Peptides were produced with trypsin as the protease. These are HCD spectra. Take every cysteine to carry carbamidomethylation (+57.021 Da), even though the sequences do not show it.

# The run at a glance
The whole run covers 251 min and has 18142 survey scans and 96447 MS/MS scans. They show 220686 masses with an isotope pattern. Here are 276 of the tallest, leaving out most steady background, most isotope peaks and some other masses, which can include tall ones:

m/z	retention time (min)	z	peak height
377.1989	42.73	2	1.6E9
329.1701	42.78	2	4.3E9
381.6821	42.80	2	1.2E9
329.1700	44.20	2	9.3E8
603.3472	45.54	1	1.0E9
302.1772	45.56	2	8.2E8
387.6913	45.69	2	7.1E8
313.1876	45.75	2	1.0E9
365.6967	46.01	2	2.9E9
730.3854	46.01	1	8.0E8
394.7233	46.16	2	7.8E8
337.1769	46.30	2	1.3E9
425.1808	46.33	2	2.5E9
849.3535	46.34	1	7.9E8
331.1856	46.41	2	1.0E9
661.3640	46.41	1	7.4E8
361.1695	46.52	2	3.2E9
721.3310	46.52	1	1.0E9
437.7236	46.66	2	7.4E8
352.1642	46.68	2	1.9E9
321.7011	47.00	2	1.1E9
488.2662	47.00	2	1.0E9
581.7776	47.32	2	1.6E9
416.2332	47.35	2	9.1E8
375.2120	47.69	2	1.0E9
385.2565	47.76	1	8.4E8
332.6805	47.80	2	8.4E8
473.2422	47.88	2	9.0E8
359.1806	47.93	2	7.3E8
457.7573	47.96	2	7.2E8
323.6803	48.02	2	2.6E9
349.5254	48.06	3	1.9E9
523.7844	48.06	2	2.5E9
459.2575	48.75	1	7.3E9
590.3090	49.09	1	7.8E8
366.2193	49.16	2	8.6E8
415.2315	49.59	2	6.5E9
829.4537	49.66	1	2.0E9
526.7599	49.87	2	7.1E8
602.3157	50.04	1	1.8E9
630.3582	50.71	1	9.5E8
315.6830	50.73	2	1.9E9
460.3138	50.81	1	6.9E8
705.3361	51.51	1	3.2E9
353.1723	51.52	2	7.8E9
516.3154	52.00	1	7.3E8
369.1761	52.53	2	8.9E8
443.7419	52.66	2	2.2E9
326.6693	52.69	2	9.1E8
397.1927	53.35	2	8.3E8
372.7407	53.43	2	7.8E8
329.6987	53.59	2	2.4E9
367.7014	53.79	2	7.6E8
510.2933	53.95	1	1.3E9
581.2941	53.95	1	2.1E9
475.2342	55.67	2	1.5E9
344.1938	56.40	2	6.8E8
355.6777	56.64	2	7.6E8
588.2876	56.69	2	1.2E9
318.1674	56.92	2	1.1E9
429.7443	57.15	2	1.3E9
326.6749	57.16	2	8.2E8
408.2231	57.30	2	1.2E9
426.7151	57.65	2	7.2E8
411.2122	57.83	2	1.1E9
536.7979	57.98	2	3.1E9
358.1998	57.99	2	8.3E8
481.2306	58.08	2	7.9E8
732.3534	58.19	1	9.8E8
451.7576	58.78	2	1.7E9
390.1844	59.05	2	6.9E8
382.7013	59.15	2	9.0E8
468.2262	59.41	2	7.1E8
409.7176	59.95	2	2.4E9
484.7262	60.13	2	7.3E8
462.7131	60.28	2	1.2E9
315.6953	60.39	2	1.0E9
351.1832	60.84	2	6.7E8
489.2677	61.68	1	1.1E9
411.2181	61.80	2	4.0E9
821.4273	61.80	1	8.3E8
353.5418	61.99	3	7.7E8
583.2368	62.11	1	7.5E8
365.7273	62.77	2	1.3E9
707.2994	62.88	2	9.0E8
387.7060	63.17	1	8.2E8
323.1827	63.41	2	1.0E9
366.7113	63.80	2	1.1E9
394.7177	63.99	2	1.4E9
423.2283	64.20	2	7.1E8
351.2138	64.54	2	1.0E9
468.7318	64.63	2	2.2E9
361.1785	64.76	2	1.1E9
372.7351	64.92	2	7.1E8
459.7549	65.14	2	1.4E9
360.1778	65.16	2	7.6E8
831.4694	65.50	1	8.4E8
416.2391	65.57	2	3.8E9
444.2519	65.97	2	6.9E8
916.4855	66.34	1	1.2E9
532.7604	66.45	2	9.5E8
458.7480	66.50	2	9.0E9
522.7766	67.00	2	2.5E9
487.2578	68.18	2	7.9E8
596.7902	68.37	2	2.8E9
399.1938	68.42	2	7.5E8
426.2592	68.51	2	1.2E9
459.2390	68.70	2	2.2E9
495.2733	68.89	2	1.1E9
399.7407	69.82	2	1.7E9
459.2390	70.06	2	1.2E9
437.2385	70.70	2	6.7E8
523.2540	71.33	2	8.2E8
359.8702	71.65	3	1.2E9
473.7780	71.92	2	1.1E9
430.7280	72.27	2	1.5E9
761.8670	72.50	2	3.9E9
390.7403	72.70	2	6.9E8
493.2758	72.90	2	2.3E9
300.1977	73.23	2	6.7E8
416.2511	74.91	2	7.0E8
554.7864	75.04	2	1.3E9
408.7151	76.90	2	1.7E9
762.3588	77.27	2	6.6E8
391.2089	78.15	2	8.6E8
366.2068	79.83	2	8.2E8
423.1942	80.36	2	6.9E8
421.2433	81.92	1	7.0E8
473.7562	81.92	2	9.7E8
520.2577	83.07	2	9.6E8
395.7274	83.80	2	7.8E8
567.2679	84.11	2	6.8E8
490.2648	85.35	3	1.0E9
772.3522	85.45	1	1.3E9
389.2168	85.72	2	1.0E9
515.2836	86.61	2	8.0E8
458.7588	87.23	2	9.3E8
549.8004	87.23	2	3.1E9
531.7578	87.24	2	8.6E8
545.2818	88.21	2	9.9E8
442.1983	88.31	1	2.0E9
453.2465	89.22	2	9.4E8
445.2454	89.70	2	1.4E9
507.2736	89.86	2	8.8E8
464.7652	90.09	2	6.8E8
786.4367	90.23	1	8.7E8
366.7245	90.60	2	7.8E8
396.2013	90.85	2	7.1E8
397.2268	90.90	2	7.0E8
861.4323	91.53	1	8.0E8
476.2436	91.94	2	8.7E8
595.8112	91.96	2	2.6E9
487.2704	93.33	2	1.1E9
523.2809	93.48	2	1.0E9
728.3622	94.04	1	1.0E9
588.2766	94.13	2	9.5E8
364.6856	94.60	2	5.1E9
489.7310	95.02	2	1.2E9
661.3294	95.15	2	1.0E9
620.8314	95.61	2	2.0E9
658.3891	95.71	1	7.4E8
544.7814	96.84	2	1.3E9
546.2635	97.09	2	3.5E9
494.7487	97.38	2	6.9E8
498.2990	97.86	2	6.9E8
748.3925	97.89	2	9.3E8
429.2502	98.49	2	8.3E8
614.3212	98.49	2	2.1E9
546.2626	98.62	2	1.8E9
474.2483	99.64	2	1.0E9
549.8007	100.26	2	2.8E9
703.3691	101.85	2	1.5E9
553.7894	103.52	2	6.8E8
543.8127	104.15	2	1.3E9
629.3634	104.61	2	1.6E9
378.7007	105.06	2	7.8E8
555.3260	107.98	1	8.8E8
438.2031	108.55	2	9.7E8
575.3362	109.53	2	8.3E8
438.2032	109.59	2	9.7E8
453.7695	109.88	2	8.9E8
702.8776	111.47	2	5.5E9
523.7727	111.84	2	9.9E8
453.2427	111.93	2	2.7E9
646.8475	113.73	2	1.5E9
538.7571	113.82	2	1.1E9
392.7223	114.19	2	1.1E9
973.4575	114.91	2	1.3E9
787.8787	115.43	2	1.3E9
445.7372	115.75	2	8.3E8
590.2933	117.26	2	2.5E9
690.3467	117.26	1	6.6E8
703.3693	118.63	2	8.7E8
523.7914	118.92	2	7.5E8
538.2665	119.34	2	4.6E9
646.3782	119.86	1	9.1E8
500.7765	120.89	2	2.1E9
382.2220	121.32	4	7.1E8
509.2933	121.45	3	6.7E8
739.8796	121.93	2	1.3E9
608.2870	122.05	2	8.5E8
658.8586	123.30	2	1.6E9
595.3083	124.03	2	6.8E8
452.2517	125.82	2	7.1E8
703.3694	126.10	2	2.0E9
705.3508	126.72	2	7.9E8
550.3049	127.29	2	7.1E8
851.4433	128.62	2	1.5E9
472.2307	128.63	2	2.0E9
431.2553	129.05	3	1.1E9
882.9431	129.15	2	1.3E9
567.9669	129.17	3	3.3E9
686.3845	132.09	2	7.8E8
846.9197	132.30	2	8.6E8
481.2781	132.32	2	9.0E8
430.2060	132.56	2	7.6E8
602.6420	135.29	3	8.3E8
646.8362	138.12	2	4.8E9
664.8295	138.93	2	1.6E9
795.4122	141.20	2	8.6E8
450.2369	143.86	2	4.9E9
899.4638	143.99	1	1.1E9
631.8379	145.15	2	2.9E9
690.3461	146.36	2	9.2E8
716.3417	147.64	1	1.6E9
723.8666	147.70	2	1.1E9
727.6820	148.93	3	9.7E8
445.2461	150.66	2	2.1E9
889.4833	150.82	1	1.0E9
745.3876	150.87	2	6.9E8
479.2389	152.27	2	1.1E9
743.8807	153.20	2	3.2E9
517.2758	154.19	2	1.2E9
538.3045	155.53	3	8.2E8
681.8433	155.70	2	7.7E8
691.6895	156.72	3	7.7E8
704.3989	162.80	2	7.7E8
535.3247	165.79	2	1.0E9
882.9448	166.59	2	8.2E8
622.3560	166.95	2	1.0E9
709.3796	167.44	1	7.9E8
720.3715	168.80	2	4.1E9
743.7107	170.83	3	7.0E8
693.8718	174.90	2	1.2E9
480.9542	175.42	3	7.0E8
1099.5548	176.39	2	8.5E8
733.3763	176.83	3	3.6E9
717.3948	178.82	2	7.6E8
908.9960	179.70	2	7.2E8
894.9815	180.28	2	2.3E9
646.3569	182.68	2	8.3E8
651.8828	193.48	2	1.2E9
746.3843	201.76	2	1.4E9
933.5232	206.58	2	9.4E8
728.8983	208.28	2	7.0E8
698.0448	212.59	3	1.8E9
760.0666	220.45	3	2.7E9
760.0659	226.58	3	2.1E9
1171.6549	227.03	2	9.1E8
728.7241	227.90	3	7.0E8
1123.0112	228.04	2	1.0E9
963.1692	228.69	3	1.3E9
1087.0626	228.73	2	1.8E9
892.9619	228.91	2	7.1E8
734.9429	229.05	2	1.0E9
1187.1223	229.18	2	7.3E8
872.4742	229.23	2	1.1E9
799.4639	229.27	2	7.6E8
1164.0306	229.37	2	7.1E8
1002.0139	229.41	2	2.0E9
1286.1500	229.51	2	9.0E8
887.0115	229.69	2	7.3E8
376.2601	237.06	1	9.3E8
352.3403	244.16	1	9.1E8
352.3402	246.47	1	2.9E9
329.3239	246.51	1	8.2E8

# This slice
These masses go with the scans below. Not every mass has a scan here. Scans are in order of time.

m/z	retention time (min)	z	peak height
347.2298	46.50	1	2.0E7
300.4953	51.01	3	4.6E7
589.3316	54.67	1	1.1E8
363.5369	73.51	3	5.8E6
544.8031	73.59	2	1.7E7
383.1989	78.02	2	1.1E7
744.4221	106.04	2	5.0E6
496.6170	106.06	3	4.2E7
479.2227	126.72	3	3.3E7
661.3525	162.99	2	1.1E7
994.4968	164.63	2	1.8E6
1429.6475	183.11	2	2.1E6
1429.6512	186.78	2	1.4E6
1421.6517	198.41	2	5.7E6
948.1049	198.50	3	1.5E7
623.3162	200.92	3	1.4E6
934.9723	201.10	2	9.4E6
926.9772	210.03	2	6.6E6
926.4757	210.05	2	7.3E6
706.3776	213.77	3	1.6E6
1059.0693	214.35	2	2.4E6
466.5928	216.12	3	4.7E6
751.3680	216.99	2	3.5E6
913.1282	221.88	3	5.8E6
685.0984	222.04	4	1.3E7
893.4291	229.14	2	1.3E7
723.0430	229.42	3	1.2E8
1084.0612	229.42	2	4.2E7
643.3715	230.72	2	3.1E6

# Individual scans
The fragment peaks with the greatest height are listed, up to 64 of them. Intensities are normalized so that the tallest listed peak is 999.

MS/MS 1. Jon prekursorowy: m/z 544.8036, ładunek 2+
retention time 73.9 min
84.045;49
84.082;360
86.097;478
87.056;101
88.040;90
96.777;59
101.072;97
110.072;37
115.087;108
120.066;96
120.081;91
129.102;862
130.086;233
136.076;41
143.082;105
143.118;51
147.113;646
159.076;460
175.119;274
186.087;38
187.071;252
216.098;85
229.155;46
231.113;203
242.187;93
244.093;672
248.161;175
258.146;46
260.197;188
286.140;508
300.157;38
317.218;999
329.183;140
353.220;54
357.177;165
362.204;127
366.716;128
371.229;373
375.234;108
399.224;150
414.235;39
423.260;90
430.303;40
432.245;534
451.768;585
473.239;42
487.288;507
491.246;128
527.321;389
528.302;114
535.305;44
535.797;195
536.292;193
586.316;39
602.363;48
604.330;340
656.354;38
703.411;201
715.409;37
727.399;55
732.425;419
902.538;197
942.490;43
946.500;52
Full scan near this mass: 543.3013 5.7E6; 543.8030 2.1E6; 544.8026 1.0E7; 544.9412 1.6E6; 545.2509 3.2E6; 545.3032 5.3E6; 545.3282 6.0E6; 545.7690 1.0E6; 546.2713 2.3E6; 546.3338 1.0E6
Best hit: DAGLKLENTK, probability 99%
Assignments: y1-H2O at 129.102; b3 at 244.093; y1 at 147.113; y8++ at 451.768; y9++ at 487.288; imm L/I at 86.097; a2 at 159.076; y6 at 732.425; int(KLE) at 371.229; imm K-NH3 at 84.082; y5 at 604.330; b2 at 187.071; y1-NH3 at 130.086; y8 at 902.538; precursor-H2O++ at 535.797; precursor-NH3++ at 536.292; y2 at 248.161; b4 at 357.177; a4 at 329.183; y4 at 491.246; y6++ at 366.716; y3 at 362.204; imm N at 87.056; int(LK) at 242.187; a1 at 88.040; y7++ at 423.260; a3 at 216.098; b7 at 727.399; int(KLE-H2O) at 353.220; imm E-H2O at 84.045; b9 at 942.490; y4-H2O at 473.239; y5-H2O at 586.316

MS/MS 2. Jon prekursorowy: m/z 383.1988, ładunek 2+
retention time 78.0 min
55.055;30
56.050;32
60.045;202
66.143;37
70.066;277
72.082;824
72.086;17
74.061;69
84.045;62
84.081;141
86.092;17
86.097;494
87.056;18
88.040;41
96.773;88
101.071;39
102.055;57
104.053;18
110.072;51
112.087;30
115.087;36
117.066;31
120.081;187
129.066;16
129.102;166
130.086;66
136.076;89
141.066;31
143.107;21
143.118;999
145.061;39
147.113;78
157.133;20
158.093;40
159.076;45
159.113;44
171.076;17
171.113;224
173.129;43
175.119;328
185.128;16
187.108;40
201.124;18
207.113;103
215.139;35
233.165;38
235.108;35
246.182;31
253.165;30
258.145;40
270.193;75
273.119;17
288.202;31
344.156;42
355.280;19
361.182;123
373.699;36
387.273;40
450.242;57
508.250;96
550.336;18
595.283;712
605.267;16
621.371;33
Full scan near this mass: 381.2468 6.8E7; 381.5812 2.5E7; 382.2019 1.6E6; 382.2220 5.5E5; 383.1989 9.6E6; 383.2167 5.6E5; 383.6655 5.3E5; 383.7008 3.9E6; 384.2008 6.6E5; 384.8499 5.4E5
Best hit: AVSFADR, probability 35%; alternatively anything else, probability 65%
Assignments: a2 at 143.118; imm V at 72.082; y5 at 595.283; y1 at 175.119; b2 at 171.113; imm S at 60.045; imm F at 120.081; y3 at 361.182; int(SF-CO) at 207.113; y4 at 508.250; int(VS-CO) at 159.113; y3-NH3 at 344.156; imm D at 88.040; y1-NH3 at 158.093; b3 at 258.145; int(VS) at 187.108; int(SF) at 235.108; imm R-NH3 at 112.087; y2-NH3 at 273.119

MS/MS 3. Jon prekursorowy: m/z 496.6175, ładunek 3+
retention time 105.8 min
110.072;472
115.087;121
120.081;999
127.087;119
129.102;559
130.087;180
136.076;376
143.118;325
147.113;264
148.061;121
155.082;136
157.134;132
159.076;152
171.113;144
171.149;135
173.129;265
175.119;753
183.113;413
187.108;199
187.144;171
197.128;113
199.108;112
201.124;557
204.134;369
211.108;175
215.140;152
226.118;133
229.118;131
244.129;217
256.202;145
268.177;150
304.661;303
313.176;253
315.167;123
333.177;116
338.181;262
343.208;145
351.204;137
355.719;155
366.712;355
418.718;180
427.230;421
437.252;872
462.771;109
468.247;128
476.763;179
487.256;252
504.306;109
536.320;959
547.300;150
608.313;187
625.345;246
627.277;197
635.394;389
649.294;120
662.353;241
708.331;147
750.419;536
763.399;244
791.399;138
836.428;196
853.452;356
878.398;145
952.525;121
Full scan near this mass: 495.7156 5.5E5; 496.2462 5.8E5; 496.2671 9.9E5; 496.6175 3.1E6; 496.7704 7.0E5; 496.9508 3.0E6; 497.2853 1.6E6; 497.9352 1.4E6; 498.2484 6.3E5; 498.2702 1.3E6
Best hit: KRPQDLDVVVYR, probability 99%
Assignments: y4 at 536.320; y3 at 437.252; y1 at 175.119; int(DL-CO) at 201.124; y6 at 750.419; b7++ at 427.230; y5 at 635.394; imm Y at 136.076; b7 at 853.452; y6-H2O++ at 366.712; b5-NH3++ at 304.661; y2 at 338.181; b5++ at 313.176; b5 at 625.345; b7-NH3 at 836.428; b5-NH3 at 608.313; b7-NH3++ at 418.718; b8++ at 476.763; b2-NH3 at 268.177; int(PQ) at 226.118; int(DL) at 229.118; b8-NH3++ at 468.247; b8 at 952.525

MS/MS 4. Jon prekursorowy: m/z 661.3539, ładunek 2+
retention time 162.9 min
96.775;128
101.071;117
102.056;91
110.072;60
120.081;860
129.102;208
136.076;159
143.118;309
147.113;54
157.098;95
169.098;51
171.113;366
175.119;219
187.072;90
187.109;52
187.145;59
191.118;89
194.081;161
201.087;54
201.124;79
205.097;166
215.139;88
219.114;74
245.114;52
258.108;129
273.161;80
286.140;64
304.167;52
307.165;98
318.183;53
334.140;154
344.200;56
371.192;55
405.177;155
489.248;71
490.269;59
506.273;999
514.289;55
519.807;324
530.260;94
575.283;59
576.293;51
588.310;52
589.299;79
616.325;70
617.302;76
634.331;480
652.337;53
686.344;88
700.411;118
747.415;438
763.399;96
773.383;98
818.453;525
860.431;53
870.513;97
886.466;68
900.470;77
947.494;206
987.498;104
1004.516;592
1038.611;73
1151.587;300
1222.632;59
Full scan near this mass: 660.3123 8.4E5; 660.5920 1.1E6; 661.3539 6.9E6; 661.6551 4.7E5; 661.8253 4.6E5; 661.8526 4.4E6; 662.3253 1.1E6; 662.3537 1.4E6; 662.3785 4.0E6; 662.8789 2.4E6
Best hit: VAFGEALQPSFR, probability 99%
Assignments: y4 at 506.273; imm F at 120.081; y9 at 1004.516; y7 at 818.453; y5 at 634.331; y6 at 747.415; b2 at 171.113; a2 at 143.118; y10 at 1151.587; y1 at 175.119; y8 at 947.494; int(FG) at 205.097; int(AFGE) at 405.177; int(FGE) at 334.140; int(GEA) at 258.108; imm Q at 101.071; y9-NH3 at 987.498; imm E at 102.056; int(GE) at 187.072; int(AF-CO) at 191.118; y5-NH3 at 617.302; int(AF) at 219.114; y4-NH3 at 489.248; y5-H2O at 616.325; b6 at 575.283; y11 at 1222.632; int(GEAL) at 371.192; int(EA) at 201.087; b3 at 318.183; y10++ at 576.293

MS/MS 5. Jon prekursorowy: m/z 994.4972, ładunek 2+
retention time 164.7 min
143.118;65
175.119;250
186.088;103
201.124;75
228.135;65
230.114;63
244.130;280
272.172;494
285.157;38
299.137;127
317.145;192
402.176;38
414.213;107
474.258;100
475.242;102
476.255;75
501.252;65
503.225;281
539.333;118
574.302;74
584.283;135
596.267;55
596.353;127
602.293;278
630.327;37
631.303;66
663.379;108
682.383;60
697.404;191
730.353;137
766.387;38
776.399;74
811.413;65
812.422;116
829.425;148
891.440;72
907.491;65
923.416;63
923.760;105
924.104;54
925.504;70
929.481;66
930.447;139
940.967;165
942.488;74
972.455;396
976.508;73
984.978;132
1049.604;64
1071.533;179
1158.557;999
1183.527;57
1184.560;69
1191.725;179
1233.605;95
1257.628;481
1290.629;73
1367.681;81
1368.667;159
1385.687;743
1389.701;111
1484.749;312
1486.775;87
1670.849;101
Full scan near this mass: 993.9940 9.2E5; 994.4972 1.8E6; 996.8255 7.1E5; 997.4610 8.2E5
Best hit: TSQWVQVSICDSGPGIPR picked at isotope +1, probability 99%
Assignments: y11 at 1158.557; y13 at 1385.687; y2 at 272.172; y12 at 1257.628; y14 at 1484.749; b4 at 503.225; b5 at 602.293; y1 at 175.119; b3 at 317.145; y10 at 1071.533; y13-NH3 at 1368.667; b7 at 829.425; b6 at 730.353; b5-H2O at 584.283; precursor-H2O++ at 984.978; y6 at 596.353; b3-H2O at 299.137; y5 at 539.333; b7-H2O M+1 at 812.422; int(QWV) at 414.213; y15 at 1670.849; y13-H2O at 1367.681; int(SI) at 201.124; a5 at 574.302; y16-NH3++ at 891.440; int(VQ) at 228.135; b7-H2O at 811.413; int(SQW) at 402.176

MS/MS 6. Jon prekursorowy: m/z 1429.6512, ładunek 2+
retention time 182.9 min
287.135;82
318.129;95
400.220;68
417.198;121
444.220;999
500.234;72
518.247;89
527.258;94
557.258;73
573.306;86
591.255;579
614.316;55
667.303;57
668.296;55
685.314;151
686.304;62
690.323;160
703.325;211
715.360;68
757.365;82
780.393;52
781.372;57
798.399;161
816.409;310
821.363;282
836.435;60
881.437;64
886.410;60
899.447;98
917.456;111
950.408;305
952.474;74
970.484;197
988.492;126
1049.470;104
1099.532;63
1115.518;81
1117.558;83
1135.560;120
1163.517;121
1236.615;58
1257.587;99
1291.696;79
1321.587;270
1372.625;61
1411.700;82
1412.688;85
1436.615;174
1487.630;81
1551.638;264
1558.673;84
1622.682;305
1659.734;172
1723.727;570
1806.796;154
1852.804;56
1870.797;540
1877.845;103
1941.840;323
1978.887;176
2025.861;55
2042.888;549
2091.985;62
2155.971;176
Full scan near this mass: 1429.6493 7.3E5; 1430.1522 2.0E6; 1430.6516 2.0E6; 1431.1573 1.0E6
Best hit: unidentified

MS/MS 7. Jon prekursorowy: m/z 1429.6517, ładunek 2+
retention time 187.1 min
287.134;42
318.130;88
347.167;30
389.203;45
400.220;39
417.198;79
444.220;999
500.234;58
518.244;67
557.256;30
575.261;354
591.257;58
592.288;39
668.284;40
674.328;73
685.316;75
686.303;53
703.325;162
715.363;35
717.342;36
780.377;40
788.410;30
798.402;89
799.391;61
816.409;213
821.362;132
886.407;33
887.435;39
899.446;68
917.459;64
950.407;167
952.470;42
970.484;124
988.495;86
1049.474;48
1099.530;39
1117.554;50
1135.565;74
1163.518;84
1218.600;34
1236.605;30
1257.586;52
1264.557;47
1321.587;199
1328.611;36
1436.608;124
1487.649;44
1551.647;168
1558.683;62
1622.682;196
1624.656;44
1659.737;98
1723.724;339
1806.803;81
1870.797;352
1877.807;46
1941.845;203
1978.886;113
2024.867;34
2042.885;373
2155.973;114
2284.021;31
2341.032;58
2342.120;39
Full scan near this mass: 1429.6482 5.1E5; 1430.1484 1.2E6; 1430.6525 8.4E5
Best hit: no confident match

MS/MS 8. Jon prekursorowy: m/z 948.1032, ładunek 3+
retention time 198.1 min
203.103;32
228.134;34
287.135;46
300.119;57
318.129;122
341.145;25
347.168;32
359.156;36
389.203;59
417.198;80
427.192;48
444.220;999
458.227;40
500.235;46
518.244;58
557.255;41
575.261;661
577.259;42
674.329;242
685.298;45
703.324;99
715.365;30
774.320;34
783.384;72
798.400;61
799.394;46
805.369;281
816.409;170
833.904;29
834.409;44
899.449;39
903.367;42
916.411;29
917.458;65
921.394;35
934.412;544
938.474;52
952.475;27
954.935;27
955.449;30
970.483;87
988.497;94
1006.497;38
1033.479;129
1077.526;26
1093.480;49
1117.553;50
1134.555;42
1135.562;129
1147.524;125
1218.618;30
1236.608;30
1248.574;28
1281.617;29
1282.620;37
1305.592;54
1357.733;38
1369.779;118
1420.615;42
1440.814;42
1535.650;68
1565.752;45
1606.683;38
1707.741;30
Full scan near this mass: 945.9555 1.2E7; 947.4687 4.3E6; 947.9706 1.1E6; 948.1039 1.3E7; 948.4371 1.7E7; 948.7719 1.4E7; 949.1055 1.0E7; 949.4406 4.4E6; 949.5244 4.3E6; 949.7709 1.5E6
Best hit: no reliable match

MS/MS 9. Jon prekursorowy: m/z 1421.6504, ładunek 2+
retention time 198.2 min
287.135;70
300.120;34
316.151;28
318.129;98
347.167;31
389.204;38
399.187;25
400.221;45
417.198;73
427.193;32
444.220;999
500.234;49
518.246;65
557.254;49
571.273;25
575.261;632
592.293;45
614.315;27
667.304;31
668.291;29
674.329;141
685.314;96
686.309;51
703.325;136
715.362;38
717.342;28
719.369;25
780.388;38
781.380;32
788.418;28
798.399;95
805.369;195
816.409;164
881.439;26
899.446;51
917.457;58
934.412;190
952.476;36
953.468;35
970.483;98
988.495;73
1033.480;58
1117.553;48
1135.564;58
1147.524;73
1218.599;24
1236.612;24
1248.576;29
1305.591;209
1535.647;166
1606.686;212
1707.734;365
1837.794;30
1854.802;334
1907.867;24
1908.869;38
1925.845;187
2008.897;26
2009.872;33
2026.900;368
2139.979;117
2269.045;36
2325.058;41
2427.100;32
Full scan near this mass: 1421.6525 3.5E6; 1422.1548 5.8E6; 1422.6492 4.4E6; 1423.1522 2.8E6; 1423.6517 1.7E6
Best hit: unidentified

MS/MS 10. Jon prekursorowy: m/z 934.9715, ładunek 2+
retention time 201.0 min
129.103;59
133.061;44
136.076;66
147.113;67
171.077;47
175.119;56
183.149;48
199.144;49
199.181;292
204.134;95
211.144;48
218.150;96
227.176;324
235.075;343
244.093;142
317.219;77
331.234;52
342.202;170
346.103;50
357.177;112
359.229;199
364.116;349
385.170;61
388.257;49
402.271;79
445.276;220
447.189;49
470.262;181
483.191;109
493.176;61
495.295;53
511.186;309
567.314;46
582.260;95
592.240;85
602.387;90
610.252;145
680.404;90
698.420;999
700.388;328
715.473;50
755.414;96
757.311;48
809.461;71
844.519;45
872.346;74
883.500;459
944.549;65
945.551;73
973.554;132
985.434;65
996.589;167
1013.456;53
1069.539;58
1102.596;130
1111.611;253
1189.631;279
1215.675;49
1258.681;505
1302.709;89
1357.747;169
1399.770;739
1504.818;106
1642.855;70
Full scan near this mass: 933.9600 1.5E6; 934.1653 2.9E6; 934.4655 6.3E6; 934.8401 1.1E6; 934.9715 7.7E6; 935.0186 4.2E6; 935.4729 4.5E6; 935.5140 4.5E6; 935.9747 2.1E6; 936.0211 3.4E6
Best hit: M(+15.99)SEFVFN(+0.98)IGQPGVGALGK picked at isotope +1, probability 90%
Assignments: y8 at 698.420; y13 at 1258.681; y10 at 883.500; b3 at 364.116; b2 at 235.075; b4 at 511.186; y12 at 1111.611; y5 at 445.276; y14 at 1357.747; y11 at 996.589; b5 at 610.252; a4 at 483.191; y15 at 1504.818; y2 at 204.134; a5 at 582.260; b5-H2O at 592.240; y3 at 317.219; b7 at 872.346; y1 at 147.113; b8 at 985.434; b4-H2O at 493.176; y1-H2O at 129.103; int(PGVGAL) at 495.295; b3-H2O at 346.103; y4 at 388.257; b4-CH4SO at 447.189; b2-CH4SO at 171.077

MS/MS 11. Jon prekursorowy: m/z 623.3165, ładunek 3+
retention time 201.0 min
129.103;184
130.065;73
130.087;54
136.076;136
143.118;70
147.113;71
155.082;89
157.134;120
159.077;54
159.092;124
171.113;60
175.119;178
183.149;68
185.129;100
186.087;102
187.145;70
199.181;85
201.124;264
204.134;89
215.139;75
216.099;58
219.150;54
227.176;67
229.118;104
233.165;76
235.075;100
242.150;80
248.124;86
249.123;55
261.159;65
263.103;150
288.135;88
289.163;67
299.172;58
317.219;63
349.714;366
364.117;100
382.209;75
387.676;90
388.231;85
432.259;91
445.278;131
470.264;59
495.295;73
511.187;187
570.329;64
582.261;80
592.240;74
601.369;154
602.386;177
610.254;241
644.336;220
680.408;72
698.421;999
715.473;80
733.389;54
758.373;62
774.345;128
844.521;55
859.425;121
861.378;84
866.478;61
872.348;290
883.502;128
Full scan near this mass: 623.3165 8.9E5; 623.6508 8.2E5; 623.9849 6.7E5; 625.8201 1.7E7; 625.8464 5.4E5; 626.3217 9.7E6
Best hit: M(+15.99)SEFVFN(+0.98)IGQPGVGALGK, probability 90%
Assignments: y8 at 698.421; y8++ at 349.714; b7 at 872.348; int(N(+0.98)I-CO) at 201.124; b5 at 610.254; b4 at 511.187; y1-H2O at 129.103; y7 at 601.369; int(FN(+0.98)) at 263.103; y5 at 445.278; y10 at 883.502; int(AL-CO) at 157.134; int(N(+0.98)I) at 229.118; int(GQ) at 186.087; b3 at 364.117; int(AL) at 185.129; b2 at 235.075; y2 at 204.134; int(PG) at 155.082; int(GAL) at 242.150; a5 at 582.261; int(QPGV) at 382.209; b5-H2O at 592.240; int(PGVGAL) at 495.295; y1 at 147.113; int(IG-CO) at 143.118; y3 at 317.219; y10-NH3 at 866.478; int(IG) at 171.113; int(IGQ) at 299.172; y1-NH3 at 130.087

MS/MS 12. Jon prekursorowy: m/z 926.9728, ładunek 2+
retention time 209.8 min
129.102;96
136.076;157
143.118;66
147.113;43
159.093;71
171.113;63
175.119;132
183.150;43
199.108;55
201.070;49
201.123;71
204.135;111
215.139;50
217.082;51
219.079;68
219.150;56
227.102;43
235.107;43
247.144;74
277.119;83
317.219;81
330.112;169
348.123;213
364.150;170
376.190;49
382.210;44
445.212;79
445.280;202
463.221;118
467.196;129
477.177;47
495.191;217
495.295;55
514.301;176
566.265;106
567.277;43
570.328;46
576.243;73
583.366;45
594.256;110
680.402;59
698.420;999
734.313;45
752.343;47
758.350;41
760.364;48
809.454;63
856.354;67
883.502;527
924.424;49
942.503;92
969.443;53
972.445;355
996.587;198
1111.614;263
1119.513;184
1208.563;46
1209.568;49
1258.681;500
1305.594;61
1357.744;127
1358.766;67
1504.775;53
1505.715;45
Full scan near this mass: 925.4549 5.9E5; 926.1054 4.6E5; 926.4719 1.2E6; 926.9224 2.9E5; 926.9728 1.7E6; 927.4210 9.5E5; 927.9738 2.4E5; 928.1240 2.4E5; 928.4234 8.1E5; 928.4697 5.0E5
Best hit: MSEFVFN(+0.98)IGQPGVGALGK picked at isotope +1, probability 90%
Assignments: y8 at 698.420; y10 at 883.502; y13 at 1258.681; y12 at 1111.614; b4 at 495.191; b3 at 348.123; y5 at 445.280; y11 at 996.587; int(SEF) at 364.150; b3-H2O at 330.112; a4 at 467.196; y14 at 1357.744; int(SEFV) at 463.221; y2 at 204.135; b5 at 594.256; a5 at 566.265; y1-H2O at 129.102; int(EF) at 277.119; y3 at 317.219; int(FV) at 247.144; b5-H2O at 576.243; b2 at 219.079; b7 at 856.354; int(IG-CO) at 143.118; y9-NH3 at 809.454; int(IG) at 171.113; int(FV-CO) at 219.150; int(PGVGAL) at 495.295; b8 at 969.443; int(SE) at 217.082; b2-H2O at 201.070; int(EFV) at 376.190; b4-H2O at 477.177; int(QPGV) at 382.210; y1 at 147.113

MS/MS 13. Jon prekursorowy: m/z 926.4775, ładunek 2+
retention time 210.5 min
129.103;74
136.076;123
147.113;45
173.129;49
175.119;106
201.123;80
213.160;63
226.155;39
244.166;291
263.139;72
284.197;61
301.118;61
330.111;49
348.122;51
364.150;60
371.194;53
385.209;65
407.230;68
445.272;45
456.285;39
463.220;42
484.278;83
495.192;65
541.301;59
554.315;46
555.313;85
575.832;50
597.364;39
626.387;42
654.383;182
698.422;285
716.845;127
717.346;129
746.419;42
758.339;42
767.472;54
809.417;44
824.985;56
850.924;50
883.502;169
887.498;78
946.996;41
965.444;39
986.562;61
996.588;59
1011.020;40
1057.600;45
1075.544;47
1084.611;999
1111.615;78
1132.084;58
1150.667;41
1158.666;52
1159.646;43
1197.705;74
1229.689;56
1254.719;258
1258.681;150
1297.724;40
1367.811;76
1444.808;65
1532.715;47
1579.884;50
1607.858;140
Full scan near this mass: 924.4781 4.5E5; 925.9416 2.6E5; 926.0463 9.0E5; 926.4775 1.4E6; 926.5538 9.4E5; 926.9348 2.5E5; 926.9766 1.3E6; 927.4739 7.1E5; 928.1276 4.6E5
Relative to scan 11, the neutral mass is about 15.99 Da lighter. Shared peaks include scan 11's y1, y8 and y10. Shifted by that mass: that scan's b3 to 348.122, b4 to 495.192.
Best hit: MSEFVFN(+0.98)IGQPGVGALGK, probability 99%
Assignments: y8 at 698.422; y10 at 883.502; y13 at 1258.681; y12 at 1111.615; y1-H2O at 129.103; b4 at 495.192; y11 at 996.588; b3 at 348.122; b3-H2O at 330.111; y1 at 147.113

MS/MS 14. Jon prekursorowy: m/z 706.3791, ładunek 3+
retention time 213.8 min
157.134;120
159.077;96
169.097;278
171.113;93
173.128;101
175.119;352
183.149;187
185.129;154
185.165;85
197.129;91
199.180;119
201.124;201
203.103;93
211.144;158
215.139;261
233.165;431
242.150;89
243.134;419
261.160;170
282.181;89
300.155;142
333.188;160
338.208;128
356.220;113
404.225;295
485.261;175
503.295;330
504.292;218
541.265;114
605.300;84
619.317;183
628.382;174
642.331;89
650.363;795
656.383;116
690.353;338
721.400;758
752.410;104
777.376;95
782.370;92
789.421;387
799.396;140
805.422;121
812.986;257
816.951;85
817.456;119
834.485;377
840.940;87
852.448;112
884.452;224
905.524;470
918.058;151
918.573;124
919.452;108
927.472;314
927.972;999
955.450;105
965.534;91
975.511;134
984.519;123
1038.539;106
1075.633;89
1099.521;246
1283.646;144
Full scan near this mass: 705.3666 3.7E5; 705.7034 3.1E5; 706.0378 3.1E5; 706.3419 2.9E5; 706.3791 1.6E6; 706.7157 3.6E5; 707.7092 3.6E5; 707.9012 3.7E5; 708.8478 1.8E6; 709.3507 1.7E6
Best hit: ELIEPTSGNTGIALAFVAASR, probability 99%
Assignments: y6 at 650.363; y7 at 721.400; y9 at 905.524; b2 at 243.134; y8 at 834.485; y1 at 175.119; y5 at 503.295; y4 at 404.225; a2 at 215.139; b11 at 1099.521; b4 at 485.261; y3 at 333.188; int(IA) at 185.129; b13 at 1283.646; b3-H2O at 338.208; int(IA-CO) at 157.134; y8-NH3 at 817.456; b3 at 356.220; int(TG) at 159.077; int(GI) at 171.113; y11 at 1075.633; int(GIA) at 242.150

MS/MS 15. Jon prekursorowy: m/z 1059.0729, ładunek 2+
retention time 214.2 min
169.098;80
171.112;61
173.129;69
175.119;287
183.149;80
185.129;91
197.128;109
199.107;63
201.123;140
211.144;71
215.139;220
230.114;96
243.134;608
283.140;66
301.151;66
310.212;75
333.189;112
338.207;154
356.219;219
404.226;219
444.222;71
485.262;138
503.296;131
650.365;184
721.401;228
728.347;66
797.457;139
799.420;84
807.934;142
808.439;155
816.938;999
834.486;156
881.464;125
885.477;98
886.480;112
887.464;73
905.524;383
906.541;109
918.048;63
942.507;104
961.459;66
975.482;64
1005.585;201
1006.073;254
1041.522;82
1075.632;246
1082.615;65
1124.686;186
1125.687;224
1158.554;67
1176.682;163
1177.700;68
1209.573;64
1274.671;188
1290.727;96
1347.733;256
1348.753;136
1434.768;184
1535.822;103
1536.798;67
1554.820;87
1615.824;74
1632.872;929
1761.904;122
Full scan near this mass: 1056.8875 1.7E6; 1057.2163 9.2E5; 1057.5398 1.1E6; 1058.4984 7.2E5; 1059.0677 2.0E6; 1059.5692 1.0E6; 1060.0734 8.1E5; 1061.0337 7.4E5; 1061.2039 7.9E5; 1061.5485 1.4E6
The same neutral mass as scan 14, at another charge and at about the same time. Recurring here: that scan's y3, y4, y5, y6, y7, y8, y9 and y11.
Best hit: ELIEPTSGNTGIALAFVAASR, probability 99%
Assignments: y17++ at 816.938; y17 at 1632.872; b2 at 243.134; y9 at 905.524; y1 at 175.119; y14 at 1347.733; y11 at 1075.632; y7 at 721.401; a2 at 215.139; y4 at 404.226; b3 at 356.219; y15 at 1434.768; y6 at 650.365; y12 at 1176.682; y8 at 834.486; y17-H2O++ M+1 at 808.439; b3-H2O at 338.207; y17-H2O++ at 807.934; b4 at 485.262; y5 at 503.296; y18++ at 881.464; y18 at 1761.904; y3 at 333.189; y16 at 1535.822; int(AAS) at 230.114; y13 at 1290.727; int(IA) at 185.129; int(PT) at 199.107; int(GI) at 171.112

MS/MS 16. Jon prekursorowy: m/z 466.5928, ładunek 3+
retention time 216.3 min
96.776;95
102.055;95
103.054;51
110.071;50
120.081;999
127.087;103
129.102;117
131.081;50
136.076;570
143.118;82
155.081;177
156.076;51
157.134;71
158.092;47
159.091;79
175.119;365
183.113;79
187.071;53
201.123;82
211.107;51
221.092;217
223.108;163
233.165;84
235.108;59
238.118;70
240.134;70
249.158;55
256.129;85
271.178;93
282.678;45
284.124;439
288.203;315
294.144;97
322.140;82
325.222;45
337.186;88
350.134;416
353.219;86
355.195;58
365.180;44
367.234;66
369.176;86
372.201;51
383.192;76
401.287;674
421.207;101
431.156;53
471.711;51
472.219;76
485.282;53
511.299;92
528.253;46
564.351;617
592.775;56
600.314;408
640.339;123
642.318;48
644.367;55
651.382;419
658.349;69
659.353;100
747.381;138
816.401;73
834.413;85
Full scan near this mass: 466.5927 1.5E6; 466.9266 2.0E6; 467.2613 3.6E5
Best hit: KWGIDFSYLLR, probability 99%
Assignments: imm F at 120.081; y3 at 401.287; y4 at 564.351; imm Y at 136.076; y5 at 651.382; int(DFS) at 350.134; b5 at 600.314; y1 at 175.119; y2 at 288.203; b6 at 747.381; y2-NH3 at 271.178; b7 at 834.413; imm W at 159.091; int(WGID) at 472.219; b7-H2O at 816.401; int(FS) at 235.108; b4 at 485.282; b3 at 372.201; b2++ at 158.092; y4++ at 282.678

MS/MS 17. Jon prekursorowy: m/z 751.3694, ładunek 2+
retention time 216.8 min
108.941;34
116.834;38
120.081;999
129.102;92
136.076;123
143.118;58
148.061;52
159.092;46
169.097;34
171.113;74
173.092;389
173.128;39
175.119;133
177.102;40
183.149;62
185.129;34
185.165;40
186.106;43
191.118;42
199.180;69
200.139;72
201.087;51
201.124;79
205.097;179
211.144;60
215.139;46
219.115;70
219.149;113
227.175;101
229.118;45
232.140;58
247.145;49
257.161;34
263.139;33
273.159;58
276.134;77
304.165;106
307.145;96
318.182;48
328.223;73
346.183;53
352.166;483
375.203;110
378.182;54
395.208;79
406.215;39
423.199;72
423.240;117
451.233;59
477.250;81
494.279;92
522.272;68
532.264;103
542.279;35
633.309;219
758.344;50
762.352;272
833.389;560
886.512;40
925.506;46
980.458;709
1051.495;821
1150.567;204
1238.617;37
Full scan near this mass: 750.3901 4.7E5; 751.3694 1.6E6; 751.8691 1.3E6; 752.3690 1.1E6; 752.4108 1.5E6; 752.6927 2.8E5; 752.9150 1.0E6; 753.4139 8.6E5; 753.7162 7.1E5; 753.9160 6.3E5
Best hit: FGFVAFAETWNGR, probability 99%
Assignments: imm F at 120.081; y9 at 1051.495; y8 at 980.458; y7 at 833.389; b3 at 352.166; int(AE-CO) at 173.092; y6 at 762.352; y5 at 633.309; y10 at 1150.567; b2 at 205.097; y1 at 175.119; a4 at 423.240; int(FV-CO) at 219.149; int(GFVA) at 375.203; int(GFV) at 304.165; y4 at 532.264; a5 at 494.279; int(VA) at 171.113; b5 at 522.272; b4 at 451.233; y2 at 232.140; int(VA-CO) at 143.118; y3 at 346.183; int(AE) at 201.087; int(FV) at 247.145; int(FVA) at 318.182; imm W at 159.092; a2 at 177.102

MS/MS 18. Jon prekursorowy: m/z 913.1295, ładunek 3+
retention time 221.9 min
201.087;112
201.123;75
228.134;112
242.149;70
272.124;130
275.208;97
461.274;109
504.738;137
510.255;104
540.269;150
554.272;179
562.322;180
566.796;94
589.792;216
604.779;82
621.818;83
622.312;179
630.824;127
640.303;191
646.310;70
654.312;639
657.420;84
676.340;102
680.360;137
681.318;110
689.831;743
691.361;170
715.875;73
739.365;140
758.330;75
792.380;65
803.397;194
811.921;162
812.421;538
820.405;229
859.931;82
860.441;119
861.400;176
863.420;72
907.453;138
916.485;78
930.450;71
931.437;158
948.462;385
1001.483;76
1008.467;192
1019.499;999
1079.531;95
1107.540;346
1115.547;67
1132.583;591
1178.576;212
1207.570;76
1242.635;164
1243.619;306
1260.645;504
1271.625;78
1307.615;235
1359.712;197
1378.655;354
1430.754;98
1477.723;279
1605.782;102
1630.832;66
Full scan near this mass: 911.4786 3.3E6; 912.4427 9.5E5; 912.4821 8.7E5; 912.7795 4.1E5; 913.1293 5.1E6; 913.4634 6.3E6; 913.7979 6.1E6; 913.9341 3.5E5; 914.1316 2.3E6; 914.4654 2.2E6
Best hit: WQNRFEFVAEAVQLAQEETGEKK, probability 99%
Assignments: y9 at 1019.499; b11++ at 689.831; b10++ at 654.312; y10 at 1132.583; y11 at 1260.645; y8 at 948.462; b11 at 1378.655; b8 at 1107.540; y11-NH3 at 1243.619; b12 at 1477.723; b10 at 1307.615; y7 at 820.405; b9++ at 589.792; b9 at 1178.576; y12 at 1359.712; b13++ at 803.397; b7 at 1008.467; y5 at 562.322; b8++ at 554.272; y11-NH3++ at 622.312; b6 at 861.400; y6 at 691.361; y11-H2O at 1242.635; y8-NH3 at 931.437; b12++ at 739.365; precursor-NH3+++ at 907.453; b7++ at 504.738; y12++ at 680.360; int(AEA) at 272.124; y11++ at 630.824; int(AE) at 201.087; int(VQ) at 228.134; b11-NH3++ at 681.318; y4 at 461.274; y9++ at 510.255; b13 at 1605.782; y13 at 1430.754; y2 at 275.208; b18-H2O++ at 1079.531; y10++ at 566.796; y11-H2O++ at 621.818; b14++ at 859.931; y9-H2O at 1001.483; y13++ at 715.875; y8-H2O at 930.450; int(QL) at 242.149; y15 at 1630.832

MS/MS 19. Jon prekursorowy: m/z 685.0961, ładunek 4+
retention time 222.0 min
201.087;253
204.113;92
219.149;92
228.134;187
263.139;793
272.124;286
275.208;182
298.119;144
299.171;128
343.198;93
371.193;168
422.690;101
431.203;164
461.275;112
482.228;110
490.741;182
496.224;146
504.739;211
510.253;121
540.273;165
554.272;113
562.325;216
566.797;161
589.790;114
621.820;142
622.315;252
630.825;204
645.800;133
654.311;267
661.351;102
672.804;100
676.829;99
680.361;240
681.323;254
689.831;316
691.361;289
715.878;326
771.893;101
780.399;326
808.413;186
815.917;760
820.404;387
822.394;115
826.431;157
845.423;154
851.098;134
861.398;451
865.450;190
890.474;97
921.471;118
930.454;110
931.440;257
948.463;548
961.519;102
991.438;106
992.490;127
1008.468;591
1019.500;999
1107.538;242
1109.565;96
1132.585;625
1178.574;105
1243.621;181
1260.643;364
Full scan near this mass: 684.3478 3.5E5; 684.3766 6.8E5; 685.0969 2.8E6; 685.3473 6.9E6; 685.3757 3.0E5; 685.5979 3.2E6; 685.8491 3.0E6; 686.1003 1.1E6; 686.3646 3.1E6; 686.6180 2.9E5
Same neutral mass as scan 18, in a different charge state and at about the same time. Recurring here: that scan's y9, y9++, y10, y10++, y11, y11++, y12++ and y13++.
Best hit: WQNRFEFVAEAVQLAQEETGEKK, probability 99%
Assignments: y9 at 1019.500; y15++ at 815.917; y10 at 1132.585; b7 at 1008.468; y8 at 948.463; b6 at 861.398; y7 at 820.404; y11 at 1260.643; y13++ at 715.878; y14++ at 780.399; b11++ at 689.831; y6 at 691.361; int(AEA) at 272.124; b10++ at 654.311; y8-NH3 at 931.440; b11-NH3++ at 681.323; int(AE) at 201.087; y11-NH3++ at 622.315; b8 at 1107.538; y12++ at 680.361; y5 at 562.325; b7++ at 504.739; y11++ at 630.825; y16++ at 865.450; int(VQ) at 228.134; y21+++ at 808.413; y2 at 275.208; y11-NH3 at 1243.621; int(VAEA) at 371.193; b6++ at 431.203; y10++ at 566.797; b7-NH3++ at 496.224; b2-NH3 at 298.119; y11-H2O++ at 621.820; y22+++ at 851.098; b10-NH3++ at 645.800; int(AVQ) at 299.171; y9++ at 510.253; b9++ at 589.790; b8++ at 554.272; y4 at 461.275; y8-H2O at 930.454; b7-NH3 at 991.438; b9 at 1178.574; y14-NH3++ at 771.893; b6-NH3++ at 422.690

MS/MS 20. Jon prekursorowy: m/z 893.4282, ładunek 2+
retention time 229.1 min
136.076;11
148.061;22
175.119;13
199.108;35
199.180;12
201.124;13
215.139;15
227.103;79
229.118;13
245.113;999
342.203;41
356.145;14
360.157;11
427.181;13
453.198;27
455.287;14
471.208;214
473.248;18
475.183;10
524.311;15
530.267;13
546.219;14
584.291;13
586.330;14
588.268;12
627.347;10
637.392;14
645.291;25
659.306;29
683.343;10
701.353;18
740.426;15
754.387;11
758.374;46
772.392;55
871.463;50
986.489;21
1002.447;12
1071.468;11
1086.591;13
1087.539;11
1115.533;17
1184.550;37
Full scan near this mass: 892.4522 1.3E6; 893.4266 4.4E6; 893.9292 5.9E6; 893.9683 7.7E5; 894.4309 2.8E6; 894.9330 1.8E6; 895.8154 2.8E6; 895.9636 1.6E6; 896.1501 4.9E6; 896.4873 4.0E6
Best hit: ILDLMDAVDESIPEPE, probability 99%
Assignments: y2 at 245.113; y4 at 471.208; y2-H2O at 227.103; b7 at 772.392; b8 at 871.463; b3 at 342.203; b11-H2O at 1184.550; y4-H2O at 453.198; y1 at 148.061; b9 at 986.489; b6 at 701.353; b10 at 1115.533; b5 at 586.330; y3-H2O at 356.145; b4 at 455.287; int(SI) at 201.124; y5 at 584.291; int(LD) at 229.118; a2 at 199.180; int(DLM) at 360.157; b7-H2O at 754.387; a10 at 1087.539; b6-H2O at 683.343; int(DLMD) at 475.183

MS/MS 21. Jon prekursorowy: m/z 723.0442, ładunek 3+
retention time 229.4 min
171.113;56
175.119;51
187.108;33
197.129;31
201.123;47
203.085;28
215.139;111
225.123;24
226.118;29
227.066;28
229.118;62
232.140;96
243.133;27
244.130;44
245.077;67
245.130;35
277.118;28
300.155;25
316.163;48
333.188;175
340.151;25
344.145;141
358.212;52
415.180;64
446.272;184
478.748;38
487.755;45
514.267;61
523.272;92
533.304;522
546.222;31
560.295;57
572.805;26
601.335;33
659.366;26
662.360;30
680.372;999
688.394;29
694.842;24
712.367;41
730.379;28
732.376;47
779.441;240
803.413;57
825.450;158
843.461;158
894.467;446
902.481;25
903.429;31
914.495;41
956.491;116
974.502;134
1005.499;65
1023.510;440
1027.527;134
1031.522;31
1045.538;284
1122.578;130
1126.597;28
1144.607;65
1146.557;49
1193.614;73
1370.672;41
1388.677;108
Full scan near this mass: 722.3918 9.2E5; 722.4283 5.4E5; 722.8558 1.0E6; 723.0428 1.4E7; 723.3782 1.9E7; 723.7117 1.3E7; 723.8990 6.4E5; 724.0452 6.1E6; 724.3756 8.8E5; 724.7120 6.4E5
Best hit: EIDKPFLMAVEDVFSITGR, probability 99%
Assignments: y6 at 680.372; y5 at 533.304; y8 at 894.467; y9 at 1023.510; b9 at 1045.538; y7 at 779.441; y4 at 446.272; y3 at 333.188; b7-H2O at 825.450; b7 at 843.461; int(VED) at 344.145; b8 at 974.502; b9-H2O at 1027.527; y10 at 1122.578; b8-H2O at 956.491; a2 at 215.139; b12 at 1388.677; y2 at 232.140; b9++ at 523.272; y11 at 1193.614; int(ED) at 245.077; b10 at 1144.607; y9-H2O at 1005.499; int(AVED) at 415.180; int(ID) at 229.118; b9-H2O++ at 514.267; int(AV) at 171.113; int(PFL) at 358.212; y1 at 175.119; y3-NH3 at 316.163; int(SI) at 201.123; b8++ at 487.755; int(DK) at 244.130; b12-H2O at 1370.672; b6-H2O at 712.367; b8-H2O++ at 478.748; int(PF) at 245.130; y6-H2O at 662.360; b10-H2O at 1126.597; b6 at 730.379; int(MA) at 203.085; int(ED-H2O) at 227.066; b2 at 243.133; b10++ at 572.805; b3-H2O at 340.151; int(AVE) at 300.155; b12++ at 694.842; b2-H2O at 225.123

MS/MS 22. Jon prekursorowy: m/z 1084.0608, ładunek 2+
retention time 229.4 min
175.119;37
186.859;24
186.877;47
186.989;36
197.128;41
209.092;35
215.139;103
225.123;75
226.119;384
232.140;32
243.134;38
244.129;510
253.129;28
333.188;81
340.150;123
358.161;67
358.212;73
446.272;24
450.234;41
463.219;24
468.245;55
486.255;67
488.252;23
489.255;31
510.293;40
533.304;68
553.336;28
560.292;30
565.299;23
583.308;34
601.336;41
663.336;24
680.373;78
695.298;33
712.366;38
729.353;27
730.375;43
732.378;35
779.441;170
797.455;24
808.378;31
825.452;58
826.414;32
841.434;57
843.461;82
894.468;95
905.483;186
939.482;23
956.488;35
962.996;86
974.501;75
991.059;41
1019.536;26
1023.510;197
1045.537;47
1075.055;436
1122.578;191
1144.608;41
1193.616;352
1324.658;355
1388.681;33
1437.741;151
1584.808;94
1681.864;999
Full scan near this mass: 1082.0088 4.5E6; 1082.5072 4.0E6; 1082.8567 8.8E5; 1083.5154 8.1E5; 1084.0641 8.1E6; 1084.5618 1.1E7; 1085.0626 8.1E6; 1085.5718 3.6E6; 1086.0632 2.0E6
The same neutral mass as scan 21, in a different charge state and at about the same time. The peaks in common include that scan's y4, y5, y6, y7, y8, y9, y10 and y11.
Best hit: EIDKPFLMAVEDVFSITGR, probability 99%
Assignments: y15 at 1681.864; int(DK) at 244.129; precursor-H2O++ at 1075.055; y12 at 1324.658; y11 at 1193.616; y9 at 1023.510; y10 at 1122.578; y16++ at 905.483; y7 at 779.441; y13 at 1437.741; b3-H2O at 340.150; a2 at 215.139; y8 at 894.468; y14 at 1584.808; y17++ at 962.996; b7 at 843.461; y3 at 333.188; y6 at 680.373; b8 at 974.501; b2-H2O at 225.123; int(PFL) at 358.212; y5 at 533.304; b4 at 486.255; b3 at 358.161; b7-H2O at 825.452; y15++ at 841.434; b4-H2O at 468.245; b9 at 1045.537; b6 at 730.375; b10 at 1144.608; b6-H2O at 712.366; b2 at 243.134; y1 at 175.119; b8-H2O at 956.488; b5 at 583.308; b12 at 1388.681; y2 at 232.140; int(PFLM) at 489.255; int(PFLMA) at 560.292; y18++ at 1019.536; y4 at 446.272; int(DKPF) at 488.252; b5-H2O at 565.299

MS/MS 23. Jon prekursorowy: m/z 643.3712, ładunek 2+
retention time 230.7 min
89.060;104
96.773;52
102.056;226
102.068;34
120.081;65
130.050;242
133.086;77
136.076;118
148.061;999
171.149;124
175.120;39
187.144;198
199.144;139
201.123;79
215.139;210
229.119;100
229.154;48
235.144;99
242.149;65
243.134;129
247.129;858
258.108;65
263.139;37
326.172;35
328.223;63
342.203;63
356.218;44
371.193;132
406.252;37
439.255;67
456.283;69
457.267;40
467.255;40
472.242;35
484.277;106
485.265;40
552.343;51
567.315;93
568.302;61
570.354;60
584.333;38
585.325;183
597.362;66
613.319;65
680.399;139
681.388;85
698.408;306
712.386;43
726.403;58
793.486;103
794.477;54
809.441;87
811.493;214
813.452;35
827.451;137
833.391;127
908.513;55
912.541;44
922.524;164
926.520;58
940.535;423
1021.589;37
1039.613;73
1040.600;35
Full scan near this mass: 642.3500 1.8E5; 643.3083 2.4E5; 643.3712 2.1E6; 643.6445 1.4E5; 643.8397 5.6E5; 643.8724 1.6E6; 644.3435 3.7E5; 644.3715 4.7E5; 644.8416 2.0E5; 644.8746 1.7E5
Best hit: TLIQELLEVVE, probability 50%; alternatively TLIQEILEVVE, probability 50%
These differ only by I and L, which have the same mass.
Assignments (first sequence): y1 at 148.061; y2 at 247.129; b8 at 940.535; b6 at 698.408; y1-H2O at 130.050; imm E at 102.056; b7 at 811.493; b2 at 215.139; a2 at 187.144; b5 at 585.325; b8-H2O at 922.524; b6-H2O at 680.399; int(VV) at 199.144; int(IQE) at 371.193; int(EL) at 243.134; int(VV-CO) at 171.149; int(LIQE) at 484.277; b7-H2O at 793.486; y2-H2O at 229.119; b5-H2O at 567.315; b6-NH3 at 681.388; b9 at 1039.613; b4 at 456.283; b4-NH3 at 439.255; int(QE) at 258.108; int(IQ) at 242.149; int(LEV) at 342.203; b3 at 328.223; b5-NH3 at 568.302; int(ELL) at 356.218; a8 at 912.541; int(ELLE) at 485.265; b9-H2O at 1021.589

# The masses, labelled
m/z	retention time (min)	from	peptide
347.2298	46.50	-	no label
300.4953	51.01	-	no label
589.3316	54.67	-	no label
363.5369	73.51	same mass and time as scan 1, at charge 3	DAGLKLENTK
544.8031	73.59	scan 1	DAGLKLENTK
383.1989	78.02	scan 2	AVSFADR (only a guess)
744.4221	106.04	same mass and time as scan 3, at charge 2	KRPQDLDVVVYR
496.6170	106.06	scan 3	KRPQDLDVVVYR
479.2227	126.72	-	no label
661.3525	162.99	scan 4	VAFGEALQPSFR
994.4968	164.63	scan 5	TSQWVQVSICDSGPGIPR picked at isotope +1
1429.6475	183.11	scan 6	no label
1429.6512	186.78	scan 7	no label
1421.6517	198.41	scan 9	no label
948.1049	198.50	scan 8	no label
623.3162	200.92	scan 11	M(+15.99)SEFVFN(+0.98)IGQPGVGALGK
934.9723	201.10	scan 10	M(+15.99)SEFVFN(+0.98)IGQPGVGALGK picked at isotope +1
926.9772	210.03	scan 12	MSEFVFN(+0.98)IGQPGVGALGK picked at isotope +1
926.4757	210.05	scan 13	MSEFVFN(+0.98)IGQPGVGALGK
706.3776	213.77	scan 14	ELIEPTSGNTGIALAFVAASR
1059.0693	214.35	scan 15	ELIEPTSGNTGIALAFVAASR
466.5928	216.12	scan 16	KWGIDFSYLLR
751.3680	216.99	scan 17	FGFVAFAETWNGR
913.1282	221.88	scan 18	WQNRFEFVAEAVQLAQEETGEKK
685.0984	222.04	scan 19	WQNRFEFVAEAVQLAQEETGEKK
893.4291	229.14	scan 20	ILDLMDAVDESIPEPE
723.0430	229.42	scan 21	EIDKPFLMAVEDVFSITGR
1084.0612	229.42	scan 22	EIDKPFLMAVEDVFSITGR
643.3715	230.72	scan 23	TLIQELLEVVE (I or L uncertain)